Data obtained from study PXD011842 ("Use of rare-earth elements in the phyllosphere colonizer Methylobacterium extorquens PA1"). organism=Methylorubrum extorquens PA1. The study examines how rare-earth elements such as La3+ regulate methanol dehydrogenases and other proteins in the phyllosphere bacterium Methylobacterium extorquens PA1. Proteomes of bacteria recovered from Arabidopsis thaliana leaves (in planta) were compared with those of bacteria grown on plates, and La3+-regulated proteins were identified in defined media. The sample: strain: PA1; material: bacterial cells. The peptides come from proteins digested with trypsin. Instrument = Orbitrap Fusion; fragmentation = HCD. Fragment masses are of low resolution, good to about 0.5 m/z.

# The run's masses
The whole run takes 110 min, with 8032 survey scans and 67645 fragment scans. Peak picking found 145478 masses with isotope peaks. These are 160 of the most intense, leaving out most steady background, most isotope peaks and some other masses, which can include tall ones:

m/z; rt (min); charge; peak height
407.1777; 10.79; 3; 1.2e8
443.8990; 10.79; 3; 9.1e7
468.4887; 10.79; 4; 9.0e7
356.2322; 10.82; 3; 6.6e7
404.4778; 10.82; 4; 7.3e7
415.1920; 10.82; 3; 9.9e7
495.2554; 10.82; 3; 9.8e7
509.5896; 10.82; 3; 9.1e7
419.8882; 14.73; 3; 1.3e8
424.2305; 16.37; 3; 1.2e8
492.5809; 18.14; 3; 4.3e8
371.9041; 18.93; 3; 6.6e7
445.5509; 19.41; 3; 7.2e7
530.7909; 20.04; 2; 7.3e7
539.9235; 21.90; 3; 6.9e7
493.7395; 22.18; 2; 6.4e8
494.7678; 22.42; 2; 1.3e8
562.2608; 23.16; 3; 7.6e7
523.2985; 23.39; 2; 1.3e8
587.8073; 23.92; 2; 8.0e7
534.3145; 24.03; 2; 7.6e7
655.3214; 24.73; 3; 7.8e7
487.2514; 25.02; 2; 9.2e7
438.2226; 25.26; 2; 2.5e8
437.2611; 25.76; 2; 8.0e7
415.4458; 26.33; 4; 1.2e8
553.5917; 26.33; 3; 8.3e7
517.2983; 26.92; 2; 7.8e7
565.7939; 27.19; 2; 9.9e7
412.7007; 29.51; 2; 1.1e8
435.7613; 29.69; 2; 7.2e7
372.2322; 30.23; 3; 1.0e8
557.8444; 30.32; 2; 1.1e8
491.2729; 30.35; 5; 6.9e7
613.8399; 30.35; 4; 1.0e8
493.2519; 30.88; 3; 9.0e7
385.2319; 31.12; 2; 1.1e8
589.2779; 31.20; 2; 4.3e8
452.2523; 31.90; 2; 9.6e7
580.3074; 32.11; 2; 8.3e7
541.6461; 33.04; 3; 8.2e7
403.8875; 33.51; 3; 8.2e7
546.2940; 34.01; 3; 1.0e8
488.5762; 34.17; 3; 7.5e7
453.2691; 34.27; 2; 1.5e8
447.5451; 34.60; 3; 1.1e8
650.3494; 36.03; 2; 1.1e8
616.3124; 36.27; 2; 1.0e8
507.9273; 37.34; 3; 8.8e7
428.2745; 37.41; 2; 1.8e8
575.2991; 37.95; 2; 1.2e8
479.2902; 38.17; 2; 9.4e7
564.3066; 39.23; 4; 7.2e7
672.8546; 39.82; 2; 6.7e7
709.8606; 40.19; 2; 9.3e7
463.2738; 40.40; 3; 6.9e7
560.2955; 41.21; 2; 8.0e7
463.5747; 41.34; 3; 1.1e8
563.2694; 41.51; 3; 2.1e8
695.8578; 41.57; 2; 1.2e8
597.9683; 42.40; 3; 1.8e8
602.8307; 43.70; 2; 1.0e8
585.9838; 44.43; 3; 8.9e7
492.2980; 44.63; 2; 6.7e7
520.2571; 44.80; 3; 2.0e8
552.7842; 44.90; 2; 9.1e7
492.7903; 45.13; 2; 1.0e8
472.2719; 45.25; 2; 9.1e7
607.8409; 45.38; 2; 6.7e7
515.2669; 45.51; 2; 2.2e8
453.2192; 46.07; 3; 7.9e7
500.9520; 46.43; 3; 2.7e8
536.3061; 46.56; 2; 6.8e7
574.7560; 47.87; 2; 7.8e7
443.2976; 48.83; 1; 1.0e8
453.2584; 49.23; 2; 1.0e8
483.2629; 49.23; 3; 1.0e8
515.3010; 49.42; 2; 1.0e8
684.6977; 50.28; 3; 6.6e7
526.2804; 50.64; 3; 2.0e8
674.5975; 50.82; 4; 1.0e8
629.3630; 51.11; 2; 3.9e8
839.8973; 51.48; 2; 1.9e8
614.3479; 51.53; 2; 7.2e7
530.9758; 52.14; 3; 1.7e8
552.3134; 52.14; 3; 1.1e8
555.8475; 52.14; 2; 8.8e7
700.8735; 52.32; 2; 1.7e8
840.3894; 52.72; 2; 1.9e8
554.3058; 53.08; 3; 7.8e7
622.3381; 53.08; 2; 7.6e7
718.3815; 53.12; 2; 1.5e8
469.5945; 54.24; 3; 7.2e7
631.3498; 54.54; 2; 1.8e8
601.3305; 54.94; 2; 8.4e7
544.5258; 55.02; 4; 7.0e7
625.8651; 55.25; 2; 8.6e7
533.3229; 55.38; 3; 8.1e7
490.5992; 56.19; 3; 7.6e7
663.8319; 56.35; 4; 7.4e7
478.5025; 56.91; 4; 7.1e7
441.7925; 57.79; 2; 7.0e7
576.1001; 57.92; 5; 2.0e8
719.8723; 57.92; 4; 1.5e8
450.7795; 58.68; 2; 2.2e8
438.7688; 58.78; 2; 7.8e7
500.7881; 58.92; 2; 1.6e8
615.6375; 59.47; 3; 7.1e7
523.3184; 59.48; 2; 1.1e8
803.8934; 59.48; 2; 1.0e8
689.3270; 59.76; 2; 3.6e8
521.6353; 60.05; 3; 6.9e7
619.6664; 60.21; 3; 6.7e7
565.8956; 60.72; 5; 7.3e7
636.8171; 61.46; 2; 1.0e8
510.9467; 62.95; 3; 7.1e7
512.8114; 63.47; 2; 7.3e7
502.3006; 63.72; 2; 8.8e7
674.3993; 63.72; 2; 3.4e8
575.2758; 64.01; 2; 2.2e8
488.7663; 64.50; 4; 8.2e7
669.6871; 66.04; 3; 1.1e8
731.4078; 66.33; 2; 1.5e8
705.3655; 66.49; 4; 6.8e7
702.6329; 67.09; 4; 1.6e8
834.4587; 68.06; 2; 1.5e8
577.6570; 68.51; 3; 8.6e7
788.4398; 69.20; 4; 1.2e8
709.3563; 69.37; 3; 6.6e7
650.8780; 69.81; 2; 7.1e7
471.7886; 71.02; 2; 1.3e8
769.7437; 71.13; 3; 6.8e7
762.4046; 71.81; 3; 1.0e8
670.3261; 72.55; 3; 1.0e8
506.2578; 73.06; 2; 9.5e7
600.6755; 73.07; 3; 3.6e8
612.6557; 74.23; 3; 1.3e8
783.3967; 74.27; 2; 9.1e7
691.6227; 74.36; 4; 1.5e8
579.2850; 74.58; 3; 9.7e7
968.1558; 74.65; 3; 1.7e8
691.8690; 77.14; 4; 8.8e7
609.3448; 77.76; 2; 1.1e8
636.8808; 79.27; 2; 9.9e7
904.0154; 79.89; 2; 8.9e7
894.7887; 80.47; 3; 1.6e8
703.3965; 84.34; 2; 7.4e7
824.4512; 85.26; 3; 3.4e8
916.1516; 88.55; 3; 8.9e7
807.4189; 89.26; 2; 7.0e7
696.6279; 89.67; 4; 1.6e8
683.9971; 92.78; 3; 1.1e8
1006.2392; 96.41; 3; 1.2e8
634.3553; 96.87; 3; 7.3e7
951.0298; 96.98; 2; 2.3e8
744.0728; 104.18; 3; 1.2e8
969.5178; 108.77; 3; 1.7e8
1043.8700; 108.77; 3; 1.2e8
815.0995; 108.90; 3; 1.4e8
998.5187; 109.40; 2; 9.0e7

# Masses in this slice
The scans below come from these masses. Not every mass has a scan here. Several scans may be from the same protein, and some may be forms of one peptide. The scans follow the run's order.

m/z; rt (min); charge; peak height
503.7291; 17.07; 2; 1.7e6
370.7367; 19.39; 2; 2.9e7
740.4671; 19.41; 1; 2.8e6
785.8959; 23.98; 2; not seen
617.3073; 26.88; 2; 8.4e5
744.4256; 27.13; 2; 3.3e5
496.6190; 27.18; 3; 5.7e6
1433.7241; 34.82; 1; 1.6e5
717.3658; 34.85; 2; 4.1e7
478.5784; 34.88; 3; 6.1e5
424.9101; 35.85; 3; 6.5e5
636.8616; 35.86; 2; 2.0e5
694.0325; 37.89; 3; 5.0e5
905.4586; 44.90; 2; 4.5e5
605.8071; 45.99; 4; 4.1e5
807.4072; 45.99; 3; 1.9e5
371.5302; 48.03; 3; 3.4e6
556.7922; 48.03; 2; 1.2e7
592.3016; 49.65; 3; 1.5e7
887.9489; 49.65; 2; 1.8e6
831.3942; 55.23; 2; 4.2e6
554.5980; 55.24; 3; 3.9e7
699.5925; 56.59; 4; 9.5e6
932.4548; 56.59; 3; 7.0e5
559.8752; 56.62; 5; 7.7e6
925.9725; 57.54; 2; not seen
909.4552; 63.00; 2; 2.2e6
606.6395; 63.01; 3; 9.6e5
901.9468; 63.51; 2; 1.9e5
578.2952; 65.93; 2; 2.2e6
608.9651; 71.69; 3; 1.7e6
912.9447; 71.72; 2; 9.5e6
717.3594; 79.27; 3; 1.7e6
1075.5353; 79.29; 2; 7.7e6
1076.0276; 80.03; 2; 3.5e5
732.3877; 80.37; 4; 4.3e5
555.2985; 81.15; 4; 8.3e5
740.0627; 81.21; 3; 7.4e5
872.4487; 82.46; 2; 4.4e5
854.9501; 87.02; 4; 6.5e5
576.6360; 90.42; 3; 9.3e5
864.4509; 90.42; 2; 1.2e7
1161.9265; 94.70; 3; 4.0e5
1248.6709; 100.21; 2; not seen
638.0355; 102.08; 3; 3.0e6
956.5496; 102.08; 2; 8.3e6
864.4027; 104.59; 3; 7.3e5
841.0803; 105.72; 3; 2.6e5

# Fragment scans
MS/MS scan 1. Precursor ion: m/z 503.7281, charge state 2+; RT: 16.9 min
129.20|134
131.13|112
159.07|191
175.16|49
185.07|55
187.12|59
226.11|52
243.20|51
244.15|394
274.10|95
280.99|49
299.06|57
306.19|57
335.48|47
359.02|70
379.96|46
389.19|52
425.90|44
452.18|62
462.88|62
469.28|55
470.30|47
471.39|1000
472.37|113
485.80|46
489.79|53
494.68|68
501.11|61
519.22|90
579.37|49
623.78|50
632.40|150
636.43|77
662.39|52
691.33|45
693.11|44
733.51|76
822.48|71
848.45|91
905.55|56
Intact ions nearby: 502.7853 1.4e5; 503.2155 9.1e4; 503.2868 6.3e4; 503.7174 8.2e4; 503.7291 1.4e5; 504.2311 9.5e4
Top hit: TGDTLC[+57.0215]DPK (confidence 99%)
Peak annotations: 129.20 [y1-H2O], 131.13 [a2], 159.07 [b2], 226.11 [y2-H2O], 244.15 [y2], 274.10 [b3], 494.68 [p-H2O 2+], 501.11 [y4-H2O], 519.22 [y4], 632.40 [y5], 733.51 [y6], 848.45 [y7], 905.55 [y8]

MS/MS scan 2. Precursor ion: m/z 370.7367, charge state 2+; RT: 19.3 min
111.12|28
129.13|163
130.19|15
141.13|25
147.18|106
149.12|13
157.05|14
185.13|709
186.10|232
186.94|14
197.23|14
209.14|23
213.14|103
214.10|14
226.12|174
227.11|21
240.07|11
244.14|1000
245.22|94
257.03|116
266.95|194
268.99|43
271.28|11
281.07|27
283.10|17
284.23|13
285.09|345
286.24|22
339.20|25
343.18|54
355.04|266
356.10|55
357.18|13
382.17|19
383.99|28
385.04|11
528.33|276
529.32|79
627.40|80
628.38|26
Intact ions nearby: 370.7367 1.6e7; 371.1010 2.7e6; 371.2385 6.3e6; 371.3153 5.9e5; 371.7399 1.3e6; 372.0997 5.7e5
Top hit: IVGGAVPK (confidence 99%)
Peak annotations: 129.13 [y1-H2O], 147.18 [y1], 185.13 [a2], 213.14 [b2], 226.12 [y2-H2O], 244.14 [y2], 343.18 [y3], 528.33 [y6], 529.32 [y6 isotope], 627.40 [y7], 628.38 [y7 isotope]

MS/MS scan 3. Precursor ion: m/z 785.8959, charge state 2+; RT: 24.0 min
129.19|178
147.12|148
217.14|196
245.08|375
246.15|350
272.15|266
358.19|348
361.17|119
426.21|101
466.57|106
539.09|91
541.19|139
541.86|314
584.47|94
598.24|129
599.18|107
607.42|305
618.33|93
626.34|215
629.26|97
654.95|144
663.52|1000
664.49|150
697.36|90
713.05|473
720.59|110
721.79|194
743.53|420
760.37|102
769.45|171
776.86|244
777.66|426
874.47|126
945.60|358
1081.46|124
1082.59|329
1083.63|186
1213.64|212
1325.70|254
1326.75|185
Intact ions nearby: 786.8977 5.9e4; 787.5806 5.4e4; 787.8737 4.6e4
Top hit: MLLMHANNREDVK (confidence 99%)
Peak annotations: 129.19 [y1-H2O], 147.12 [y1], 217.14 [a2], 245.08 [b2], 358.19 [b3], 361.17 [y3], 541.86 [y9 2+], 598.24 [a5 or y10-H2O 2+], 607.42 [y10 2+], 626.34 [b5], 629.26 [y5-NH3], 663.52 [b11 2+], 697.36 [b6], 713.05 [b12 2+], 720.59 [y12 2+], 760.37 [y6], 776.86 [p-H2O 2+], 874.47 [y7], 945.60 [y8], 1081.46 [b9], 1082.59 [y9], 1083.63 [y9 isotope], 1213.64 [y10], 1325.70 [b11]

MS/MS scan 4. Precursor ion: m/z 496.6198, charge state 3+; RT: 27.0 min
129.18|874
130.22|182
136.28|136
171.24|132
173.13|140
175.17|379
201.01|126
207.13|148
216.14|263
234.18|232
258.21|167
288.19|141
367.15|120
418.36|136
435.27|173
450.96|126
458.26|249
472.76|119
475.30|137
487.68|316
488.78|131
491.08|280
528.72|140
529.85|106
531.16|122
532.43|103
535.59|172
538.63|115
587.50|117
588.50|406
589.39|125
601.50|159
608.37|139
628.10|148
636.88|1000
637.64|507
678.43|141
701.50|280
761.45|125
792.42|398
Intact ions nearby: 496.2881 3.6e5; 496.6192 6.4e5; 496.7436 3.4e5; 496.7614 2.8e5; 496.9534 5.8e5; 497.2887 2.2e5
Top hit: SKADQEKLGIALSK (confidence 99%)
Peak annotations: 129.18 [y1-H2O], 216.14 [b2], 234.18 [y2], 418.36 [y4], 450.96 [b8 2+], 588.50 [y6], 589.39 [y6 isotope], 601.50 [y11 2+], 628.10 [b12 2+ or y12-H2O 2+], 636.88 [y12 2+], 701.50 [y7]

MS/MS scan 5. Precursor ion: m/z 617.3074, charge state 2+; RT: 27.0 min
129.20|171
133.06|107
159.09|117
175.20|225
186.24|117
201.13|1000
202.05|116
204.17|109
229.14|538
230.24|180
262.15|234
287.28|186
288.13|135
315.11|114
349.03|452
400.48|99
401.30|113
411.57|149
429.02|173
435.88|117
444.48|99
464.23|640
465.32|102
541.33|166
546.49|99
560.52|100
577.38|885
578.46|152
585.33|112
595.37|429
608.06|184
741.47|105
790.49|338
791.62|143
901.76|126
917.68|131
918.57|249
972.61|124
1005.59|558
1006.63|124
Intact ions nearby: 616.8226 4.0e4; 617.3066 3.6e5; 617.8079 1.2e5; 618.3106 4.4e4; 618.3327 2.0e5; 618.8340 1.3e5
Top hit: VESGANVIN[+0.9840]SSR (confidence 98%)
Peak annotations: 175.20 [y1], 201.13 [a2], 229.14 [b2], 262.15 [y2], 464.23 [y4], 465.32 [y4 isotope], 541.33 [b6-NH3], 577.38 [y5], 578.46 [y5 isotope], 790.49 [y7], 791.62 [y7 isotope], 918.57 [y9], 972.61 [b10], 1005.59 [y10], 1006.63 [y10 isotope]

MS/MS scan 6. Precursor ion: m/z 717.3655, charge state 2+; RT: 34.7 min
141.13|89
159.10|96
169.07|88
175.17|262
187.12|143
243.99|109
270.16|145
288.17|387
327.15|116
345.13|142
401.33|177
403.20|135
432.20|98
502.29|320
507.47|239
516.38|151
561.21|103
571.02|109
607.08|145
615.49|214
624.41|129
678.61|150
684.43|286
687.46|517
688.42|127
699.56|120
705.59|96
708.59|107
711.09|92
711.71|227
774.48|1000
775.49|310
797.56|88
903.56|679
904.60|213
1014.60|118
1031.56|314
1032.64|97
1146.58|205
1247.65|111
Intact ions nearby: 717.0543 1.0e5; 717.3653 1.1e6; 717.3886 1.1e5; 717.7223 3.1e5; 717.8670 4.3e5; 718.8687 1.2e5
Top hit: VSTDQESGQTILR (confidence 99%)
Peak annotations: 159.10 [a2], 169.07 [b2-H2O], 175.17 [y1], 187.12 [b2], 270.16 [b3-H2O or y2-H2O], 288.17 [y2 or b3], 401.33 [y3], 403.20 [b4], 502.29 [y4], 507.47 [y9-H2O 2+], 516.38 [y9 2+], 615.49 [y11-H2O 2+], 624.41 [y11 2+], 687.46 [y6], 688.42 [y6 isotope], 708.59 [p-H2O 2+], 774.48 [y7], 775.49 [y7 isotope], 903.56 [y8], 904.60 [y8 isotope], 1014.60 [y9-NH3], 1031.56 [y9], 1032.64 [y9 isotope], 1146.58 [y10 or b11], 1247.65 [y11]

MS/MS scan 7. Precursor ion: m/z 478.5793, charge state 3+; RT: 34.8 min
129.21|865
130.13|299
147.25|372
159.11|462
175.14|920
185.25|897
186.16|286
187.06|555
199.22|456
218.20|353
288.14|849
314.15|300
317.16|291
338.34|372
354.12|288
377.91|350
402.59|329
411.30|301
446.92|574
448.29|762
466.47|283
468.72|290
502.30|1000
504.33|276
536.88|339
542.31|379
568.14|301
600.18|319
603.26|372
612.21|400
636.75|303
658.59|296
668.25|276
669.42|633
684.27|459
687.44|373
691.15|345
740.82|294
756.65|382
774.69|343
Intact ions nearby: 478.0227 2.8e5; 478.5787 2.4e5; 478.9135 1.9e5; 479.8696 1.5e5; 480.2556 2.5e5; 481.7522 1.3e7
The same neutral mass as scan 6, in a different charge state and at about the same time. The peaks in common include that scan's b2, y1, y4 and y6.
Top hit: VSTDQESGQTILR (confidence 99%)
Peak annotations: 159.11 [a2], 175.14 [y1], 187.06 [b2], 288.14 [y2 or b3], 402.59 [b8 2+], 466.47 [b9 2+], 502.30 [y4], 668.25 [y12 2+], 687.44 [y6]

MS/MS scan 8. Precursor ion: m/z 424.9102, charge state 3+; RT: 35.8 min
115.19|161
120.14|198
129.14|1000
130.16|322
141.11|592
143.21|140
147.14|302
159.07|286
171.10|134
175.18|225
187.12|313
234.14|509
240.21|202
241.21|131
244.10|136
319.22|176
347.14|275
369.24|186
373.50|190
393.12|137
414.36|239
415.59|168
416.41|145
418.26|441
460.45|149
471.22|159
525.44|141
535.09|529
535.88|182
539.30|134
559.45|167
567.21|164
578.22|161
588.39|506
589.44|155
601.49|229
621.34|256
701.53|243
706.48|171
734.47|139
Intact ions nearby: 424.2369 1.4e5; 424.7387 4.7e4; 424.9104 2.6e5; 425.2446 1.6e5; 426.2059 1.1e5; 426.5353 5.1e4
Relative to scan 4, the neutral mass is about 215.13 Da lighter. Recurring here: scan 4's y2, y4, y6, y7 and y11 2+.
Top hit: ADQEKLGIALSK (confidence 99%)
Peak annotations: 129.14 [y1-H2O], 147.14 [y1], 159.07 [a2], 187.12 [b2], 234.14 [y2], 347.14 [y3], 418.26 [y4], 588.39 [y6], 589.44 [y6 isotope], 601.49 [y11 2+], 701.53 [y7]

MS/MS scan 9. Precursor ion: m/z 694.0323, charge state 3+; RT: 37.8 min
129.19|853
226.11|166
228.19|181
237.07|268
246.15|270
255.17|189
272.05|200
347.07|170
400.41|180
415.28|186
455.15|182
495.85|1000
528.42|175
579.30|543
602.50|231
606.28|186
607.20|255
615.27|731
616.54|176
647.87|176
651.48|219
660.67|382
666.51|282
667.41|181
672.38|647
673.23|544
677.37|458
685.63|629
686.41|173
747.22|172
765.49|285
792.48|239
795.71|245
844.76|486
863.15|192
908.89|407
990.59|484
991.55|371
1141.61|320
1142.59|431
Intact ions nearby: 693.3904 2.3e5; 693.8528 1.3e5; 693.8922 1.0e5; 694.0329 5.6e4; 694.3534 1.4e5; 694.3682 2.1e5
Top hit: TYKVDANIGQPQVAYREK (confidence 90%)
Peak annotations: 129.19 [y1-H2O], 415.28 [y3-NH3], 495.85 [y8 2+], 602.50 [b16 3+], 606.28 [y16 3+], 660.67 [y17 3+], 666.51 [y5], 765.49 [y6], 792.48 [b7], 844.76 [y15 2+], 908.89 [y16 2+], 990.59 [y8], 991.55 [y8 isotope]

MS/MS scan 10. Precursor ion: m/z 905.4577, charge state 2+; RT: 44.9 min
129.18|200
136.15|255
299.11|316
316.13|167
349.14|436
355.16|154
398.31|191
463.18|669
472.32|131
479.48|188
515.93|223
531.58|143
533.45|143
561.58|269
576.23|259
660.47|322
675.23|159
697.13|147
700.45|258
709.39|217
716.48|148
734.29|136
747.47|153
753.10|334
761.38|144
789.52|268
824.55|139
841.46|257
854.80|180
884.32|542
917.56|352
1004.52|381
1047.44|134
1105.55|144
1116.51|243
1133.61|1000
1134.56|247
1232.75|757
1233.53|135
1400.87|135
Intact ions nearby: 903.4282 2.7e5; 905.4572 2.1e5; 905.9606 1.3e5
Top hit: unassigned

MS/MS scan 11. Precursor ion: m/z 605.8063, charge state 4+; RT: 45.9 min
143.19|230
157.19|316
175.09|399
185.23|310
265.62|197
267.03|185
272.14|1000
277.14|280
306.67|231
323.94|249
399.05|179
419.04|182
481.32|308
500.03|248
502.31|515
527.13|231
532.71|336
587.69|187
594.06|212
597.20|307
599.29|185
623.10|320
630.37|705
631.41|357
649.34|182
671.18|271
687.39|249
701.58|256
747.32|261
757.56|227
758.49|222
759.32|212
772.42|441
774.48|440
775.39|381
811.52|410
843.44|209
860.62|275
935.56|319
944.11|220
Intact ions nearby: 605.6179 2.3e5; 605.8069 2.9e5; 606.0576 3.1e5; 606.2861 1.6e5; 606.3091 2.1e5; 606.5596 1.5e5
Compared with scan 6, this peptide measures about 986.48 Da heavier. Shared peaks include that scan's y1, y4, y6 and y7.
Top hit: LAAEDPSFRVSTDQESGQTILR (confidence 90%)
Peak annotations: 157.19 [a2], 175.09 [y1], 185.23 [b2], 502.31 [y4], 587.69 [b11 2+], 597.20 [b6], 630.37 [y5], 631.41 [y5 isotope], 687.39 [y6], 774.48 [y7]

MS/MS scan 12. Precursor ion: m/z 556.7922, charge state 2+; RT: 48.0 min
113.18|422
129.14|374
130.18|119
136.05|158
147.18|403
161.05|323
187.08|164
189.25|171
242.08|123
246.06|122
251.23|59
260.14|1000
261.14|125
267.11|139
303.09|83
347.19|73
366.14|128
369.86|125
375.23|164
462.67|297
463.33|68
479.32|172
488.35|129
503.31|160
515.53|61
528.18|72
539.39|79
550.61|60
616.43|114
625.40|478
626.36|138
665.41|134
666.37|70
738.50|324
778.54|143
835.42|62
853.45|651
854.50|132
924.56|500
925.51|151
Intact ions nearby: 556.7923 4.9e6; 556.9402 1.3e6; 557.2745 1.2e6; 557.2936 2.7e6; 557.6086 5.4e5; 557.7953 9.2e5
Top hit: GMGELHLDIK (confidence 99%)
Peak annotations: 129.14 [y1-H2O], 147.18 [y1], 161.05 [a2], 189.25 [b2], 246.06 [b3], 260.14 [y2], 347.19 [a4], 369.86 [y6 2+ or b7 2+], 375.23 [b4 or y3], 488.35 [y4], 625.40 [y5], 626.36 [y5 isotope], 738.50 [y6], 835.42 [b8-H2O], 853.45 [b8], 854.50 [b8 isotope], 924.56 [y8], 925.51 [y8 isotope]

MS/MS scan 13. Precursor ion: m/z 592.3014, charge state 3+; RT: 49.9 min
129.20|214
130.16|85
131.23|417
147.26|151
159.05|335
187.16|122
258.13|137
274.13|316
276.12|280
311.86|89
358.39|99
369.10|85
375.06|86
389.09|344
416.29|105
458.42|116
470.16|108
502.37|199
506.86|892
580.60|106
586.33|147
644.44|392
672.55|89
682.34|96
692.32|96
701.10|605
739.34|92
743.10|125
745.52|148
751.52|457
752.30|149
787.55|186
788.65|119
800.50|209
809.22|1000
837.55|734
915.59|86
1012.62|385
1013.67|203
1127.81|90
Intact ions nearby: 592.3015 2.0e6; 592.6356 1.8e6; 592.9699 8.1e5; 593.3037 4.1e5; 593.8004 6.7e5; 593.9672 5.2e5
Against scan 1, this peptide measures about 768.44 Da heavier. Recurring here: scan 1's b2 and b3. Moved by the same mass: that scan's y2 to 1012.62 (y9 here).
Top hit: TGDTLC[+57.0215]DPKDAVILEK (confidence 99%)
Peak annotations: 129.20 [y1-H2O], 131.23 [a2], 147.26 [y1], 159.05 [b2], 258.13 [y2-H2O], 274.13 [b3], 276.12 [y2], 375.06 [b4], 389.09 [y3], 458.42 [y8 2+], 470.16 [b5-H2O], 502.37 [y4], 506.86 [y9 2+], 586.33 [p-H2O 3+], 644.44 [y11 2+], 672.55 [y6], 701.10 [y12 2+], 751.52 [y13 2+], 787.55 [y7], 788.65 [y7 isotope], 809.22 [y14 2+], 837.55 [y15 2+], 915.59 [y8], 1012.62 [y9], 1013.67 [y9 isotope], 1127.81 [y10]

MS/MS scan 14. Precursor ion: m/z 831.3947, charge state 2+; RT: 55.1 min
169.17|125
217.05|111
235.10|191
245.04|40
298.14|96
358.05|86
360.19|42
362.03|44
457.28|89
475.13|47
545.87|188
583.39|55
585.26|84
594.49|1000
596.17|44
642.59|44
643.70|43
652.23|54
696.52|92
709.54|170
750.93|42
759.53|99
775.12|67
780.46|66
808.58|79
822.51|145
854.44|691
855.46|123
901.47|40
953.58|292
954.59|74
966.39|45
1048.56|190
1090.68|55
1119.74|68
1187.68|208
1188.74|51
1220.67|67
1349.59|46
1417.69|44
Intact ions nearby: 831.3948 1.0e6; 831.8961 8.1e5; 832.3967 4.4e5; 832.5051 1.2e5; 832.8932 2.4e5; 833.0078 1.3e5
Top hit: IMDDPHVGTITFC[+57.0215]R (confidence 99%)
Peak annotations: 217.05 [a2], 245.04 [b2], 360.19 [b3], 457.28 [b4-H2O], 545.87 [y9 2+], 583.39 [y4], 594.49 [y10 2+], 652.23 [y11 2+], 696.52 [y5], 709.54 [b6 or y12 2+], 775.12 [y13 2+], 808.58 [b7], 822.51 [p-H2O 2+], 854.44 [y7], 855.46 [y7 isotope], 953.58 [y8], 954.59 [y8 isotope], 966.39 [b9], 1090.68 [y9], 1187.68 [y10], 1188.74 [y10 isotope], 1417.69 [y12]

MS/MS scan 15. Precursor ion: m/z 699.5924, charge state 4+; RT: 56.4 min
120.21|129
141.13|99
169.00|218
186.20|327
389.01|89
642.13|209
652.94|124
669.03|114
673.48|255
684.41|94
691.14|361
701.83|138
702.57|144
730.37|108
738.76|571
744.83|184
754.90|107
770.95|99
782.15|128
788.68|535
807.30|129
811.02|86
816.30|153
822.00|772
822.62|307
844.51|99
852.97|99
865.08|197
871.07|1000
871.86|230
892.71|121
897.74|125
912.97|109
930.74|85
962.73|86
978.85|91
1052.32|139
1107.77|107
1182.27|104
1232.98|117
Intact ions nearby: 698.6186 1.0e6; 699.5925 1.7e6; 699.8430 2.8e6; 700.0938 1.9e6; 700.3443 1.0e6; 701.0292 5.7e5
Top hit: ANFTMQFDHYEEVPRGEADKVIAK (confidence 90%)
Peak annotations: 120.21 [Imm-F], 169.00 [b2-NH3], 186.20 [b2], 642.13 [y12 2+], 652.94 [y17 3+], 673.48 [y6], 701.83 [y18 3+], 744.83 [y19 3+ or y7], 770.95 [y14 2+], 807.30 [b13 2+], 822.00 [y21 3+], 822.62 [b21 3+], 871.07 [y22 3+], 930.74 [y9], 978.85 [y17 2+], 1052.32 [y18 2+]

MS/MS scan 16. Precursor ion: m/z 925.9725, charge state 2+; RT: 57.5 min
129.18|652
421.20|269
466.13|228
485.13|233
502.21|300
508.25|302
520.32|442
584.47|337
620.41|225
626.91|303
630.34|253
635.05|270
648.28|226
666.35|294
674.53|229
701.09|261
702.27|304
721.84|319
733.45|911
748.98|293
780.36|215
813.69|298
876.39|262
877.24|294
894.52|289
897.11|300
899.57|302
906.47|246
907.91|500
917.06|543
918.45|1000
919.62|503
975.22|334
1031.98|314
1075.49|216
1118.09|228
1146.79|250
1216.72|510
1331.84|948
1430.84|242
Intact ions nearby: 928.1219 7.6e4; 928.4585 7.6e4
Top hit: [+27.9949]-TYKVDANIGQPQVAYR (confidence 90%)
Peak annotations: 421.20 [b3], 502.21 [b4-H2O], 508.25 [y4], 520.32 [b4], 635.05 [b5], 666.35 [y12 2+], 721.84 [b13 2+], 733.45 [y6], 780.36 [y14 2+], 917.06 [p-H2O 2+], 918.45 [y8], 919.62 [y8 isotope], 1216.72 [y11], 1331.84 [y12], 1430.84 [y13]

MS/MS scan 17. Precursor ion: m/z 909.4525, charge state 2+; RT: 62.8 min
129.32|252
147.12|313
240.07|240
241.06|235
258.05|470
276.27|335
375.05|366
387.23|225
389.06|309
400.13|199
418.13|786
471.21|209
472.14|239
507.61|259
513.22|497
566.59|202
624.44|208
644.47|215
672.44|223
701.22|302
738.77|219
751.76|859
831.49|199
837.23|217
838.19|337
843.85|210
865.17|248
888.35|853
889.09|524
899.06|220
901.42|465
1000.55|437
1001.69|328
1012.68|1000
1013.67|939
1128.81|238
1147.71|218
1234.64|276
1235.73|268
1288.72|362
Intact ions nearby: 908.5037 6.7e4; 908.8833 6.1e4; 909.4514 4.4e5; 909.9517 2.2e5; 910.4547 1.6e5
Compared with scan 13, this peptide measures about 43.01 Da heavier. The peaks in common include that scan's y1, y2, y3, y6, y9, y11 2+, y12 2+ and y13 2+. Moved by the same mass: scan 13's b4 to 418.13.
Top hit: [+43.0058]-TGDTLC[+57.0215]DPKDAVILEK (confidence 90%)
Peak annotations: 147.12 [y1], 276.27 [y2], 389.06 [y3], 400.13 [b4-H2O], 418.13 [b4], 513.22 [b5-H2O], 644.47 [y11 2+], 672.44 [y6], 701.22 [y12 2+], 751.76 [y13 2+], 901.42 [p-NH3 2+], 1012.68 [y9]

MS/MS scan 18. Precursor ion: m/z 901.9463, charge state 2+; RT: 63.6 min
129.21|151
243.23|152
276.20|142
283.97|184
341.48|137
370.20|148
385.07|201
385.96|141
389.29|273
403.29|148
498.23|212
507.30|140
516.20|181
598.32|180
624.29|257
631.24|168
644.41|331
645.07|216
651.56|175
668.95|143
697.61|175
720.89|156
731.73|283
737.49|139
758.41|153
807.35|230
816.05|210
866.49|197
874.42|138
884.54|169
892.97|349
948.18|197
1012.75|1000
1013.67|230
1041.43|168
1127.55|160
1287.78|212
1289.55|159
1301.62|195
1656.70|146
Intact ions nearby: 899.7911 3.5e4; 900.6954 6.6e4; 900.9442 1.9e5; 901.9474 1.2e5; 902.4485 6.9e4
Against scan 13, the neutral mass is about 28.00 Da heavier. The peaks in common include scan 13's y2, y3, y9, y9 2+, y10 and y11 2+. Moved by the same mass: that scan's b4 to 403.29.
Top hit: [+27.9949]-TGDTLC[+57.0215]DPKDAVILEK (confidence 80%)
Peak annotations: 129.21 [y1-H2O], 276.20 [y2], 283.97 [b3-H2O], 385.07 [b4-H2O], 389.29 [y3], 403.29 [b4], 498.23 [b5-H2O], 507.30 [y9 2+], 516.20 [b5], 644.41 [y11 2+], 651.56 [b12 2+], 892.97 [p-H2O 2+], 1012.75 [y9], 1013.67 [y9 isotope], 1127.55 [y10], 1287.78 [y11], 1301.62 [b12], 1656.70 [b15]

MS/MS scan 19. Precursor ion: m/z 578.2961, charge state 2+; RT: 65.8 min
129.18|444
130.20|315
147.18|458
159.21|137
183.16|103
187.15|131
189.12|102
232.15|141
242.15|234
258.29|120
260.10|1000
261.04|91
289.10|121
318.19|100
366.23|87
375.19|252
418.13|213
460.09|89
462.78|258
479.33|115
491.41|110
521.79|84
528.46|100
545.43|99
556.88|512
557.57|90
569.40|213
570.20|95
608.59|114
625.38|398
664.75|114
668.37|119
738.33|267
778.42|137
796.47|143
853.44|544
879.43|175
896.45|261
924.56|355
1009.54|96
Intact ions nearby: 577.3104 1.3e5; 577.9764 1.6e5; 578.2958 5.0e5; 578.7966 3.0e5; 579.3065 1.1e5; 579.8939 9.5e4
Compared with scan 12, this peptide measures about 43.01 Da heavier. Shared peaks include scan 12's y1, y2, y5, y6 and y8. Moved by the same mass: scan 12's b2 to 232.15, b3 to 289.10, b8 to 896.45.
Top hit: [+43.0058]-GMGELHLDIK (confidence 80%)
Peak annotations: 129.18 [y1-H2O], 147.18 [y1], 232.15 [b2], 242.15 [y2-H2O], 260.10 [y2], 289.10 [b3], 375.19 [y3], 418.13 [b4], 462.78 [y8 2+], 528.46 [y9 2+], 569.40 [p-H2O 2+], 625.38 [y5], 668.37 [b6], 738.33 [y6], 896.45 [b8], 924.56 [y8], 1009.54 [b9]

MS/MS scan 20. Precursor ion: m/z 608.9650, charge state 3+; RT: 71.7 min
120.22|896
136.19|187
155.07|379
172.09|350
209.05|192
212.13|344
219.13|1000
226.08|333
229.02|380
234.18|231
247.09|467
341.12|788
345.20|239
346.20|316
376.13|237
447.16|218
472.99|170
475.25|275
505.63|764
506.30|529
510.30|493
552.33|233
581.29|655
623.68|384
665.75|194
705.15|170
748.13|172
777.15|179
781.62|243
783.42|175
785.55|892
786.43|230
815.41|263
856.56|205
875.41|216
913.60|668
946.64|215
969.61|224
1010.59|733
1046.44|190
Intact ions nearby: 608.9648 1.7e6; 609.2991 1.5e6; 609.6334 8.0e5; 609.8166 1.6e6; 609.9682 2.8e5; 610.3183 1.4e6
Top hit: FVVEPNEPGAGFAFESK (confidence 99%)
Peak annotations: 120.22 [Imm-F], 219.13 [a2], 234.18 [y2], 247.09 [b2], 345.20 [y3-H2O], 346.20 [b3], 475.25 [b4], 505.63 [y10 2+], 510.30 [y4], 581.29 [y5], 785.55 [y7], 786.43 [y7 isotope], 815.41 [b7], 856.56 [y8], 913.60 [y9], 969.61 [b9], 1010.59 [y10]

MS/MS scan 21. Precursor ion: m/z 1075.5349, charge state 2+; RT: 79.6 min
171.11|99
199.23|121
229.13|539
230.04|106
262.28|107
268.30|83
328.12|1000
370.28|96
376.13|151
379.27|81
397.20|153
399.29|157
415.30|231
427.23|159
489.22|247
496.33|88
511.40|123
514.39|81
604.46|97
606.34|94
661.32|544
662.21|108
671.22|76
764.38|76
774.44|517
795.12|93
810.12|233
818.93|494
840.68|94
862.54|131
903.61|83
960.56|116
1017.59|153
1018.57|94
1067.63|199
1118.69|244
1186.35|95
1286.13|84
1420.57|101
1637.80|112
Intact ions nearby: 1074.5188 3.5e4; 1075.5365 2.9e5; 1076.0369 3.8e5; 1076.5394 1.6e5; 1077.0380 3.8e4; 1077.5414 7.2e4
Top hit: VEVVSPEEYTGSVIGDLNSR (confidence 99%)
Peak annotations: 229.13 [b2], 262.28 [y2], 328.12 [b3], 376.13 [y3], 399.29 [a4], 427.23 [b4], 489.22 [y4], 496.33 [b5-H2O], 514.39 [b5], 604.46 [y5], 661.32 [y6], 662.21 [y6 isotope], 774.44 [y7], 810.12 [y15-H2O 2+], 818.93 [y15 2+], 862.54 [y16 2+], 960.56 [y9], 1017.59 [y10], 1018.57 [y10 isotope], 1118.69 [y11]

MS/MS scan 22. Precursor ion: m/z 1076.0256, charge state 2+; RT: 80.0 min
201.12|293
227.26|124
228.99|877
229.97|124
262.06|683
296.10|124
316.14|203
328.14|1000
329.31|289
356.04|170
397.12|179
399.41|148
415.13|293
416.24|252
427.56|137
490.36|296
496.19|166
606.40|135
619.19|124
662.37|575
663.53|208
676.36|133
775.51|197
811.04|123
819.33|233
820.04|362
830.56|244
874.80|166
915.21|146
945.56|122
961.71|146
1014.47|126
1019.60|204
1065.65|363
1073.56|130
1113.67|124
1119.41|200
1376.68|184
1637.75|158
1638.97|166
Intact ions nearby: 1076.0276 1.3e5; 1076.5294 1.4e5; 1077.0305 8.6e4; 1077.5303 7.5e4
Against scan 21, this peptide measures about 0.98 Da heavier. Shared peaks include scan 21's b2, b3, y2 and y15 2+.
Top hit: VEVVSPEEYTGSVIGDLN[+0.9840]SR (confidence 98%)
Peak annotations: 201.12 [a2], 228.99 [b2], 262.06 [y2], 328.14 [b3], 399.41 [a4], 490.36 [y4], 496.19 [b5-H2O], 662.37 [y6], 663.53 [y6 isotope], 775.51 [y7], 819.33 [y15 2+], 961.71 [y9], 1014.47 [b9-H2O], 1119.41 [y11], 1376.68 [b13], 1637.75 [y15]

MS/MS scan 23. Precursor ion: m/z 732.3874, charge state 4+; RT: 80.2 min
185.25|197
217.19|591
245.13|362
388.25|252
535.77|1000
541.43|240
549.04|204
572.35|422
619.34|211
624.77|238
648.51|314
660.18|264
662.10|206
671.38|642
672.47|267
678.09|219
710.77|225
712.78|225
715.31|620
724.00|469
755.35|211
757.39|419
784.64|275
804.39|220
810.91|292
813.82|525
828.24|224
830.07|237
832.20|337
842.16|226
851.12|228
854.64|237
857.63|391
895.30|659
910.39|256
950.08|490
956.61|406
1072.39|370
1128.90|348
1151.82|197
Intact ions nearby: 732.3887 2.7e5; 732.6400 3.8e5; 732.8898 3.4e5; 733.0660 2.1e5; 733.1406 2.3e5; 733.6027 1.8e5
Top hit: MLLMHANNREDVKEAFAGDIVALAGLK (confidence 90%)
Peak annotations: 217.19 [a2], 245.13 [b2], 388.25 [y4], 541.43 [b9 2+], 572.35 [y6], 671.38 [y7], 672.47 [y7 isotope], 712.78 [b12 2+], 715.31 [b19 3+], 784.64 [y8], 813.82 [y23 3+], 956.61 [y10], 1072.39 [b19 2+], 1128.90 [b20 2+]

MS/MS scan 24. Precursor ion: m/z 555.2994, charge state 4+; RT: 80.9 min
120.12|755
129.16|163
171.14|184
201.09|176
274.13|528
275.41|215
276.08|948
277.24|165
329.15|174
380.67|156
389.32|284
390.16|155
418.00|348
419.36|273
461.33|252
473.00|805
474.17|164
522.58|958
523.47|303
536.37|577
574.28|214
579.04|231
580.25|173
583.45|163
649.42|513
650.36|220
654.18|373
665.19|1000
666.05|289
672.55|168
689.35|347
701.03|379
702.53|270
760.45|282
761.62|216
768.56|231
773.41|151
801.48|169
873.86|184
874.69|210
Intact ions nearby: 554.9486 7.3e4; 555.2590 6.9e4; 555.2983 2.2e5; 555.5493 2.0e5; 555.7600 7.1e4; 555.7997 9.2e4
Top hit: EDVKEAFAGDIVALAGLKDTR (confidence 99%)
Peak annotations: 120.12 [Imm-F], 276.08 [y2], 473.00 [y9 2+], 522.58 [y10 2+], 579.04 [y11 2+], 654.18 [b6-H2O], 665.19 [y13 2+], 689.35 [y6], 760.45 [y7], 873.86 [y17 2+]

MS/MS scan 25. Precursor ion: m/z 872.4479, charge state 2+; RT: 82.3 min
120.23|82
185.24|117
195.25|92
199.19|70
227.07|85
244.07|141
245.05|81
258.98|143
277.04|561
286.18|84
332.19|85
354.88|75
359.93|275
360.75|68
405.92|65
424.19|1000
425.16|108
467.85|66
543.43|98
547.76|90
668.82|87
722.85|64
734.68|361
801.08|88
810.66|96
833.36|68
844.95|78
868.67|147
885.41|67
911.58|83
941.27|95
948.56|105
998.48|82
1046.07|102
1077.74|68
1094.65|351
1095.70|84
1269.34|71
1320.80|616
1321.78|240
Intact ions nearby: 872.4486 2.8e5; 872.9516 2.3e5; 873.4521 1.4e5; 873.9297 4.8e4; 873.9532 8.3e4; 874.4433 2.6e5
Top hit: M[+15.9949]EFPEPVIEIAVEPK (confidence 90%)
Peak annotations: 120.23 [Imm-F], 227.07 [y2-NH3], 244.07 [y2], 258.98 [b2-H2O], 277.04 [b2], 405.92 [b3-H2O], 424.19 [b3], 425.16 [b3 isotope], 543.43 [y5], 547.76 [y10 2+], 734.68 [y13 2+], 941.27 [b8-H2O], 1077.74 [y10-NH3], 1094.65 [y10], 1095.70 [y10 isotope], 1320.80 [y12], 1321.78 [y12 isotope]

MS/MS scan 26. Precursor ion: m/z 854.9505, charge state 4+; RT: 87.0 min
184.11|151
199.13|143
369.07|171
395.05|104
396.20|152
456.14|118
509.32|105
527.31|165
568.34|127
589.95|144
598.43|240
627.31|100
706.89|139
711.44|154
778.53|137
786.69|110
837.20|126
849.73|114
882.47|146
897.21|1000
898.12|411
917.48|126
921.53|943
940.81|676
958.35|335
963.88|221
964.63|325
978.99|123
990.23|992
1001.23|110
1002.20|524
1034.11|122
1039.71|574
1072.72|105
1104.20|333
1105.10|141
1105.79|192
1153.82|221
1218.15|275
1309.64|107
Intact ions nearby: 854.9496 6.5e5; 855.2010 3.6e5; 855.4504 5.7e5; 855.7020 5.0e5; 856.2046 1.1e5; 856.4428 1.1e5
Top hit: GGSVLLEPVMKVEVVSPEEYTGSVIGDLNSRR (confidence 90%)
Peak annotations: 184.11 [b3-H2O], 396.20 [b5-H2O], 509.32 [b6-H2O], 527.31 [b6], 598.43 [y16 3+], 627.31 [y5-H2O or y17 3+], 897.21 [y16 2+], 917.48 [b18-NH3 2+ or b18-H2O 2+], 921.53 [y25 3+], 940.81 [y17 2+], 964.63 [y26 3+], 990.23 [y18 2+], 1002.20 [y27 3+], 1039.71 [y19 2+], 1104.20 [y20 2+], 1153.82 [y21 2+]

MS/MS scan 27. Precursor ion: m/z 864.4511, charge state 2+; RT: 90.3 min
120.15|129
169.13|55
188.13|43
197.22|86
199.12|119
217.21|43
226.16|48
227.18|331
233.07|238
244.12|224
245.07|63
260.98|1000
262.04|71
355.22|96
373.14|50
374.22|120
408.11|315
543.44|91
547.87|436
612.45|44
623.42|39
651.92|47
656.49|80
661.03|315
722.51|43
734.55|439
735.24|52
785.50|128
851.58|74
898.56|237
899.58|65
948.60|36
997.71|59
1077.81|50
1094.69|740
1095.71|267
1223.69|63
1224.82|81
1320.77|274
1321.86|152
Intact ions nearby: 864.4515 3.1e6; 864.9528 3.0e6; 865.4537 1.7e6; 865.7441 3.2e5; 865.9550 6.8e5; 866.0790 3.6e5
Compared with scan 25, this peptide measures about 15.99 Da lighter. The peaks in common include that scan's y2, y5, y10, y10 2+, y12 and y13 2+. Shifted by that mass: scan 25's b2 to 260.98, b3 to 408.11.
Top hit: MEFPEPVIEIAVEPK (confidence 99%)
Peak annotations: 120.15 [Imm-F], 226.16 [y2-H2O], 227.18 [y2-NH3], 233.07 [a2], 244.12 [y2], 260.98 [b2], 355.22 [y3-H2O], 373.14 [y3], 408.11 [b3], 543.44 [y5], 547.87 [y10 2+], 612.45 [y11 2+], 651.92 [y12-H2O 2+], 656.49 [y6], 661.03 [y12 2+], 734.55 [y13 2+], 785.50 [y7], 898.56 [y8], 899.58 [y8 isotope], 997.71 [y9], 1077.81 [y10-NH3], 1094.69 [y10], 1095.71 [y10 isotope], 1223.69 [y11], 1320.77 [y12], 1321.86 [y12 isotope]

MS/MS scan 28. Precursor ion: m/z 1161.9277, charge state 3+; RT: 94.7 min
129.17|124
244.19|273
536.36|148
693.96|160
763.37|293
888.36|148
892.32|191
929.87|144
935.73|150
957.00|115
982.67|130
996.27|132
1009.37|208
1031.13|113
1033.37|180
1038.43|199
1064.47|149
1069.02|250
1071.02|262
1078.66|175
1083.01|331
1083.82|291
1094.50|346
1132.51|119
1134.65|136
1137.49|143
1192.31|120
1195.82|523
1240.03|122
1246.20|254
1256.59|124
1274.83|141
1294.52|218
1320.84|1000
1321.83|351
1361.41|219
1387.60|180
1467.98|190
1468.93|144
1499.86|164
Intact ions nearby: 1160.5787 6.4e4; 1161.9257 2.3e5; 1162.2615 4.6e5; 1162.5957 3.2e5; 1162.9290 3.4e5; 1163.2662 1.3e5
Against scan 27, the neutral mass is about 1755.87 Da heavier. Recurring here: scan 27's y2, y10 and y12.
Top hit: TGDTLC[+57.0215]DPKDAVILEKMEFPEPVIEIAVEPK (confidence 60%)
Peak annotations: 129.17 [y1-H2O], 244.19 [y2], 693.96 [b13 2+], 763.37 [b7], 935.73 [b17-H2O 2+], 1009.37 [b18 2+], 1071.02 [y28 3+], 1083.01 [b19 2+], 1094.50 [y10], 1195.82 [b21 2+], 1256.59 [b12-NH3], 1320.84 [y12], 1321.83 [y12 isotope], 1361.41 [y24 2+], 1467.98 [y13], 1468.93 [y13 isotope], 1499.86 [b14]

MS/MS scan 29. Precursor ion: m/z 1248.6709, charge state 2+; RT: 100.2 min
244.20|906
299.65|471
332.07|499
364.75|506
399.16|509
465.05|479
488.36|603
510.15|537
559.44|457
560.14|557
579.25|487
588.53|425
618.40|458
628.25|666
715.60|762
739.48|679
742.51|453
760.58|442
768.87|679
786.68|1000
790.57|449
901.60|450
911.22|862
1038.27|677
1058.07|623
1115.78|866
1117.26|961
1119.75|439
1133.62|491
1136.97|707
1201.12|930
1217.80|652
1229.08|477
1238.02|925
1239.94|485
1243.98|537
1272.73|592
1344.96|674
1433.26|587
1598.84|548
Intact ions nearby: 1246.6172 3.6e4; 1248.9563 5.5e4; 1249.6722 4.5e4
Top hit: DAVILEKMEFPEPVIEIAVEPK (confidence 45%); alternatively SLVAVPITGQM[+15.9949]AARPAEEVAEIAR isolated at M+1 (confidence 15%)
Peak annotations (best match): 244.20 [y2], 399.16 [b4], 1239.94 [p-H2O 2+], 1598.84 [b14]

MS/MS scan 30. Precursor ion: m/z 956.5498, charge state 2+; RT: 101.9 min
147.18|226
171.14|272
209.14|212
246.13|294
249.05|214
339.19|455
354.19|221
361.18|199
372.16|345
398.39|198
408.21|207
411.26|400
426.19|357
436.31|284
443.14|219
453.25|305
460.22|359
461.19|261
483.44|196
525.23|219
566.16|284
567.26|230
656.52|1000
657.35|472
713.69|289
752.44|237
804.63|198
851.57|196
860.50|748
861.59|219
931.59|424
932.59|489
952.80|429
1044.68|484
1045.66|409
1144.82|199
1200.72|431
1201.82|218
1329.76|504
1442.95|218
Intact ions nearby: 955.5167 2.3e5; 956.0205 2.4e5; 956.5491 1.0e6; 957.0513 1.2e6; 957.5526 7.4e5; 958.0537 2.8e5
Top hit: GLNSVLGAGVLAGFPVVDVK (confidence 99%)
Peak annotations: 147.18 [y1], 171.14 [b2], 246.13 [y2], 354.19 [b4-H2O], 361.18 [y3], 372.16 [b4], 443.14 [a5 or y4-NH3], 453.25 [b5-H2O], 460.22 [y4], 656.52 [y6], 657.35 [y6 isotope], 752.44 [b9-NH3], 851.57 [b10-NH3], 860.50 [y8], 861.59 [y8 isotope], 931.59 [y9], 1044.68 [y10], 1045.66 [y10 isotope], 1200.72 [y12], 1201.82 [y12 isotope]

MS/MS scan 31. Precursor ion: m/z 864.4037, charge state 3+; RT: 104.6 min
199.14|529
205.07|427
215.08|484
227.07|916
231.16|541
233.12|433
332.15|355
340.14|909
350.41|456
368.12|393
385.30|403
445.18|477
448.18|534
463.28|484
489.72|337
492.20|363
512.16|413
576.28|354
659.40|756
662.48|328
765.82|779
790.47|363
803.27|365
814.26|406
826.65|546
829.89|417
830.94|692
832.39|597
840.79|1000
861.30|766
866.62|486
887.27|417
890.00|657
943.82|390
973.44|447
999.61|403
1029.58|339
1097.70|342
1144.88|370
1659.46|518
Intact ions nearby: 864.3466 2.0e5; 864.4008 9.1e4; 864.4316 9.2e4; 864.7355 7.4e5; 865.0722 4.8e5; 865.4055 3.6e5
Top hit: no reliable match

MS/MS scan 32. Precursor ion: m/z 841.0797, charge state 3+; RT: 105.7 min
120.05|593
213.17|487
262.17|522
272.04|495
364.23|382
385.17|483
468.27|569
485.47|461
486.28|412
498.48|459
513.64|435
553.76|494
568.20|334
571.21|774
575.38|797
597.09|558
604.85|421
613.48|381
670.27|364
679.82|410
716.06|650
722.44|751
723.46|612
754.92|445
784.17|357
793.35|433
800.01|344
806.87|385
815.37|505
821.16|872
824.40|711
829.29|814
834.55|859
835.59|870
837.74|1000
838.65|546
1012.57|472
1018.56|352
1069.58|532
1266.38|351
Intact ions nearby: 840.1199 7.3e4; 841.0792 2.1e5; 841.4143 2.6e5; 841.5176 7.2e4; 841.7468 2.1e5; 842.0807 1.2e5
Top hit: [+43.0058]-VELIDGAYHDVDSSALAFEIASR (confidence 40%)
Peak annotations: 120.05 [Imm-F], 262.17 [y2], 272.04 [b2], 385.17 [b3], 575.38 [y5], 613.48 [b5], 670.27 [b6], 722.44 [y6], 793.35 [y7], 1012.57 [y19 2+]

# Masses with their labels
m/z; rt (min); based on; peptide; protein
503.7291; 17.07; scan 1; TGDTLC[+57.0215]DPK; fusA
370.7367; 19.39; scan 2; IVGGAVPK; fusA
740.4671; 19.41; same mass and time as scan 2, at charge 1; IVGGAVPK; fusA
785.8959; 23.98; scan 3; MLLMHANNREDVK; fusA
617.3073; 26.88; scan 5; VESGANVIN[+0.9840]SSR; fusA
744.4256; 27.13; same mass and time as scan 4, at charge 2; SKADQEKLGIALSK; fusA
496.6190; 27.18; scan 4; SKADQEKLGIALSK; fusA
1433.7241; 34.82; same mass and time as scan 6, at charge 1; VSTDQESGQTILR; fusA
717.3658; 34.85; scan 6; VSTDQESGQTILR; fusA
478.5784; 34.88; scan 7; VSTDQESGQTILR; fusA
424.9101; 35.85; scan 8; ADQEKLGIALSK; fusA
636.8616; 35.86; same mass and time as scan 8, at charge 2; ADQEKLGIALSK; fusA
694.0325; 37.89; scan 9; TYKVDANIGQPQVAYREK; fusA
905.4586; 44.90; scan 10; unassigned; -
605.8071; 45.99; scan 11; LAAEDPSFRVSTDQESGQTILR; fusA
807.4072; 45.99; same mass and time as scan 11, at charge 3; LAAEDPSFRVSTDQESGQTILR; fusA
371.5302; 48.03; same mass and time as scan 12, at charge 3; GMGELHLDIK; fusA
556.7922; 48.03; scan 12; GMGELHLDIK; fusA
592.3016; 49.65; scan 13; TGDTLC[+57.0215]DPKDAVILEK; fusA
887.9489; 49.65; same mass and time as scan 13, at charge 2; TGDTLC[+57.0215]DPKDAVILEK; fusA
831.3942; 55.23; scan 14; IMDDPHVGTITFC[+57.0215]R; fusA
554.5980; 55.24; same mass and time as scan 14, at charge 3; IMDDPHVGTITFC[+57.0215]R; fusA
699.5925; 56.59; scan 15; ANFTMQFDHYEEVPRGEADKVIAK; fusA
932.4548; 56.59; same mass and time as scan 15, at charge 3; ANFTMQFDHYEEVPRGEADKVIAK; fusA
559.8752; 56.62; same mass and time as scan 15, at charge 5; ANFTMQFDHYEEVPRGEADKVIAK; fusA
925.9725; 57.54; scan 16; [+27.9949]-TYKVDANIGQPQVAYR; fusA
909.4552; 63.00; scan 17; [+43.0058]-TGDTLC[+57.0215]DPKDAVILEK; fusA
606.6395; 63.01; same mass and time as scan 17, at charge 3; [+43.0058]-TGDTLC[+57.0215]DPKDAVILEK; fusA
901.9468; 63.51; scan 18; [+27.9949]-TGDTLC[+57.0215]DPKDAVILEK (uncertain); fusA, if the peptide is right
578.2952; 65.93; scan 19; [+43.0058]-GMGELHLDIK (uncertain); fusA, if the peptide is right
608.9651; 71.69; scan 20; FVVEPNEPGAGFAFESK; fusA
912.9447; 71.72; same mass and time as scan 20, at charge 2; FVVEPNEPGAGFAFESK; fusA
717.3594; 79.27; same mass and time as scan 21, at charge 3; VEVVSPEEYTGSVIGDLNSR; fusA
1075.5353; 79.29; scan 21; VEVVSPEEYTGSVIGDLNSR; fusA
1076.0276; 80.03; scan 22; VEVVSPEEYTGSVIGDLN[+0.9840]SR; fusA
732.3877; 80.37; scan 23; MLLMHANNREDVKEAFAGDIVALAGLK; fusA
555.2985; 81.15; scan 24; EDVKEAFAGDIVALAGLKDTR; fusA
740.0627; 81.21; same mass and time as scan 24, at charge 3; EDVKEAFAGDIVALAGLKDTR; fusA
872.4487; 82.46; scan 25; M[+15.9949]EFPEPVIEIAVEPK; fusA
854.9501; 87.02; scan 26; GGSVLLEPVMKVEVVSPEEYTGSVIGDLNSRR; fusA
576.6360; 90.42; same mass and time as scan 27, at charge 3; MEFPEPVIEIAVEPK; fusA
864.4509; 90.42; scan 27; MEFPEPVIEIAVEPK; fusA
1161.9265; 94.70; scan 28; TGDTLC[+57.0215]DPKDAVILEKMEFPEPVIEIAVEPK (uncertain); fusA, if the peptide is right
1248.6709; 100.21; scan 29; DAVILEKMEFPEPVIEIAVEPK (only a guess); fusA, if the peptide is right
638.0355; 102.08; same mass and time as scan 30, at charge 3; GLNSVLGAGVLAGFPVVDVK; fusA
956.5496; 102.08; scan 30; GLNSVLGAGVLAGFPVVDVK; fusA
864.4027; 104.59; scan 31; unassigned; -
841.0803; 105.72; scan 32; [+43.0058]-VELIDGAYHDVDSSALAFEIASR (only a guess); fusA, if the peptide is right

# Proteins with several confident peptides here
- Scans 1, 2, 3, 4, 5, 6, 7, 8, 9, 11, 12, 13, 14, 15, 16, 17, 20, 21, 22, 23, 24, 25, 26, 27 and 30: 21 peptides of Elongation factor G (fusA, A9W4P8, Methylorubrum extorquens). These scans cover residues 316-329, 335-346, 355-461, 468-485, 511-535, 544-563, 596-627 and 666-689 of its 691 residues. Scans 18, 19, 28, 29 and 32 may belong here too.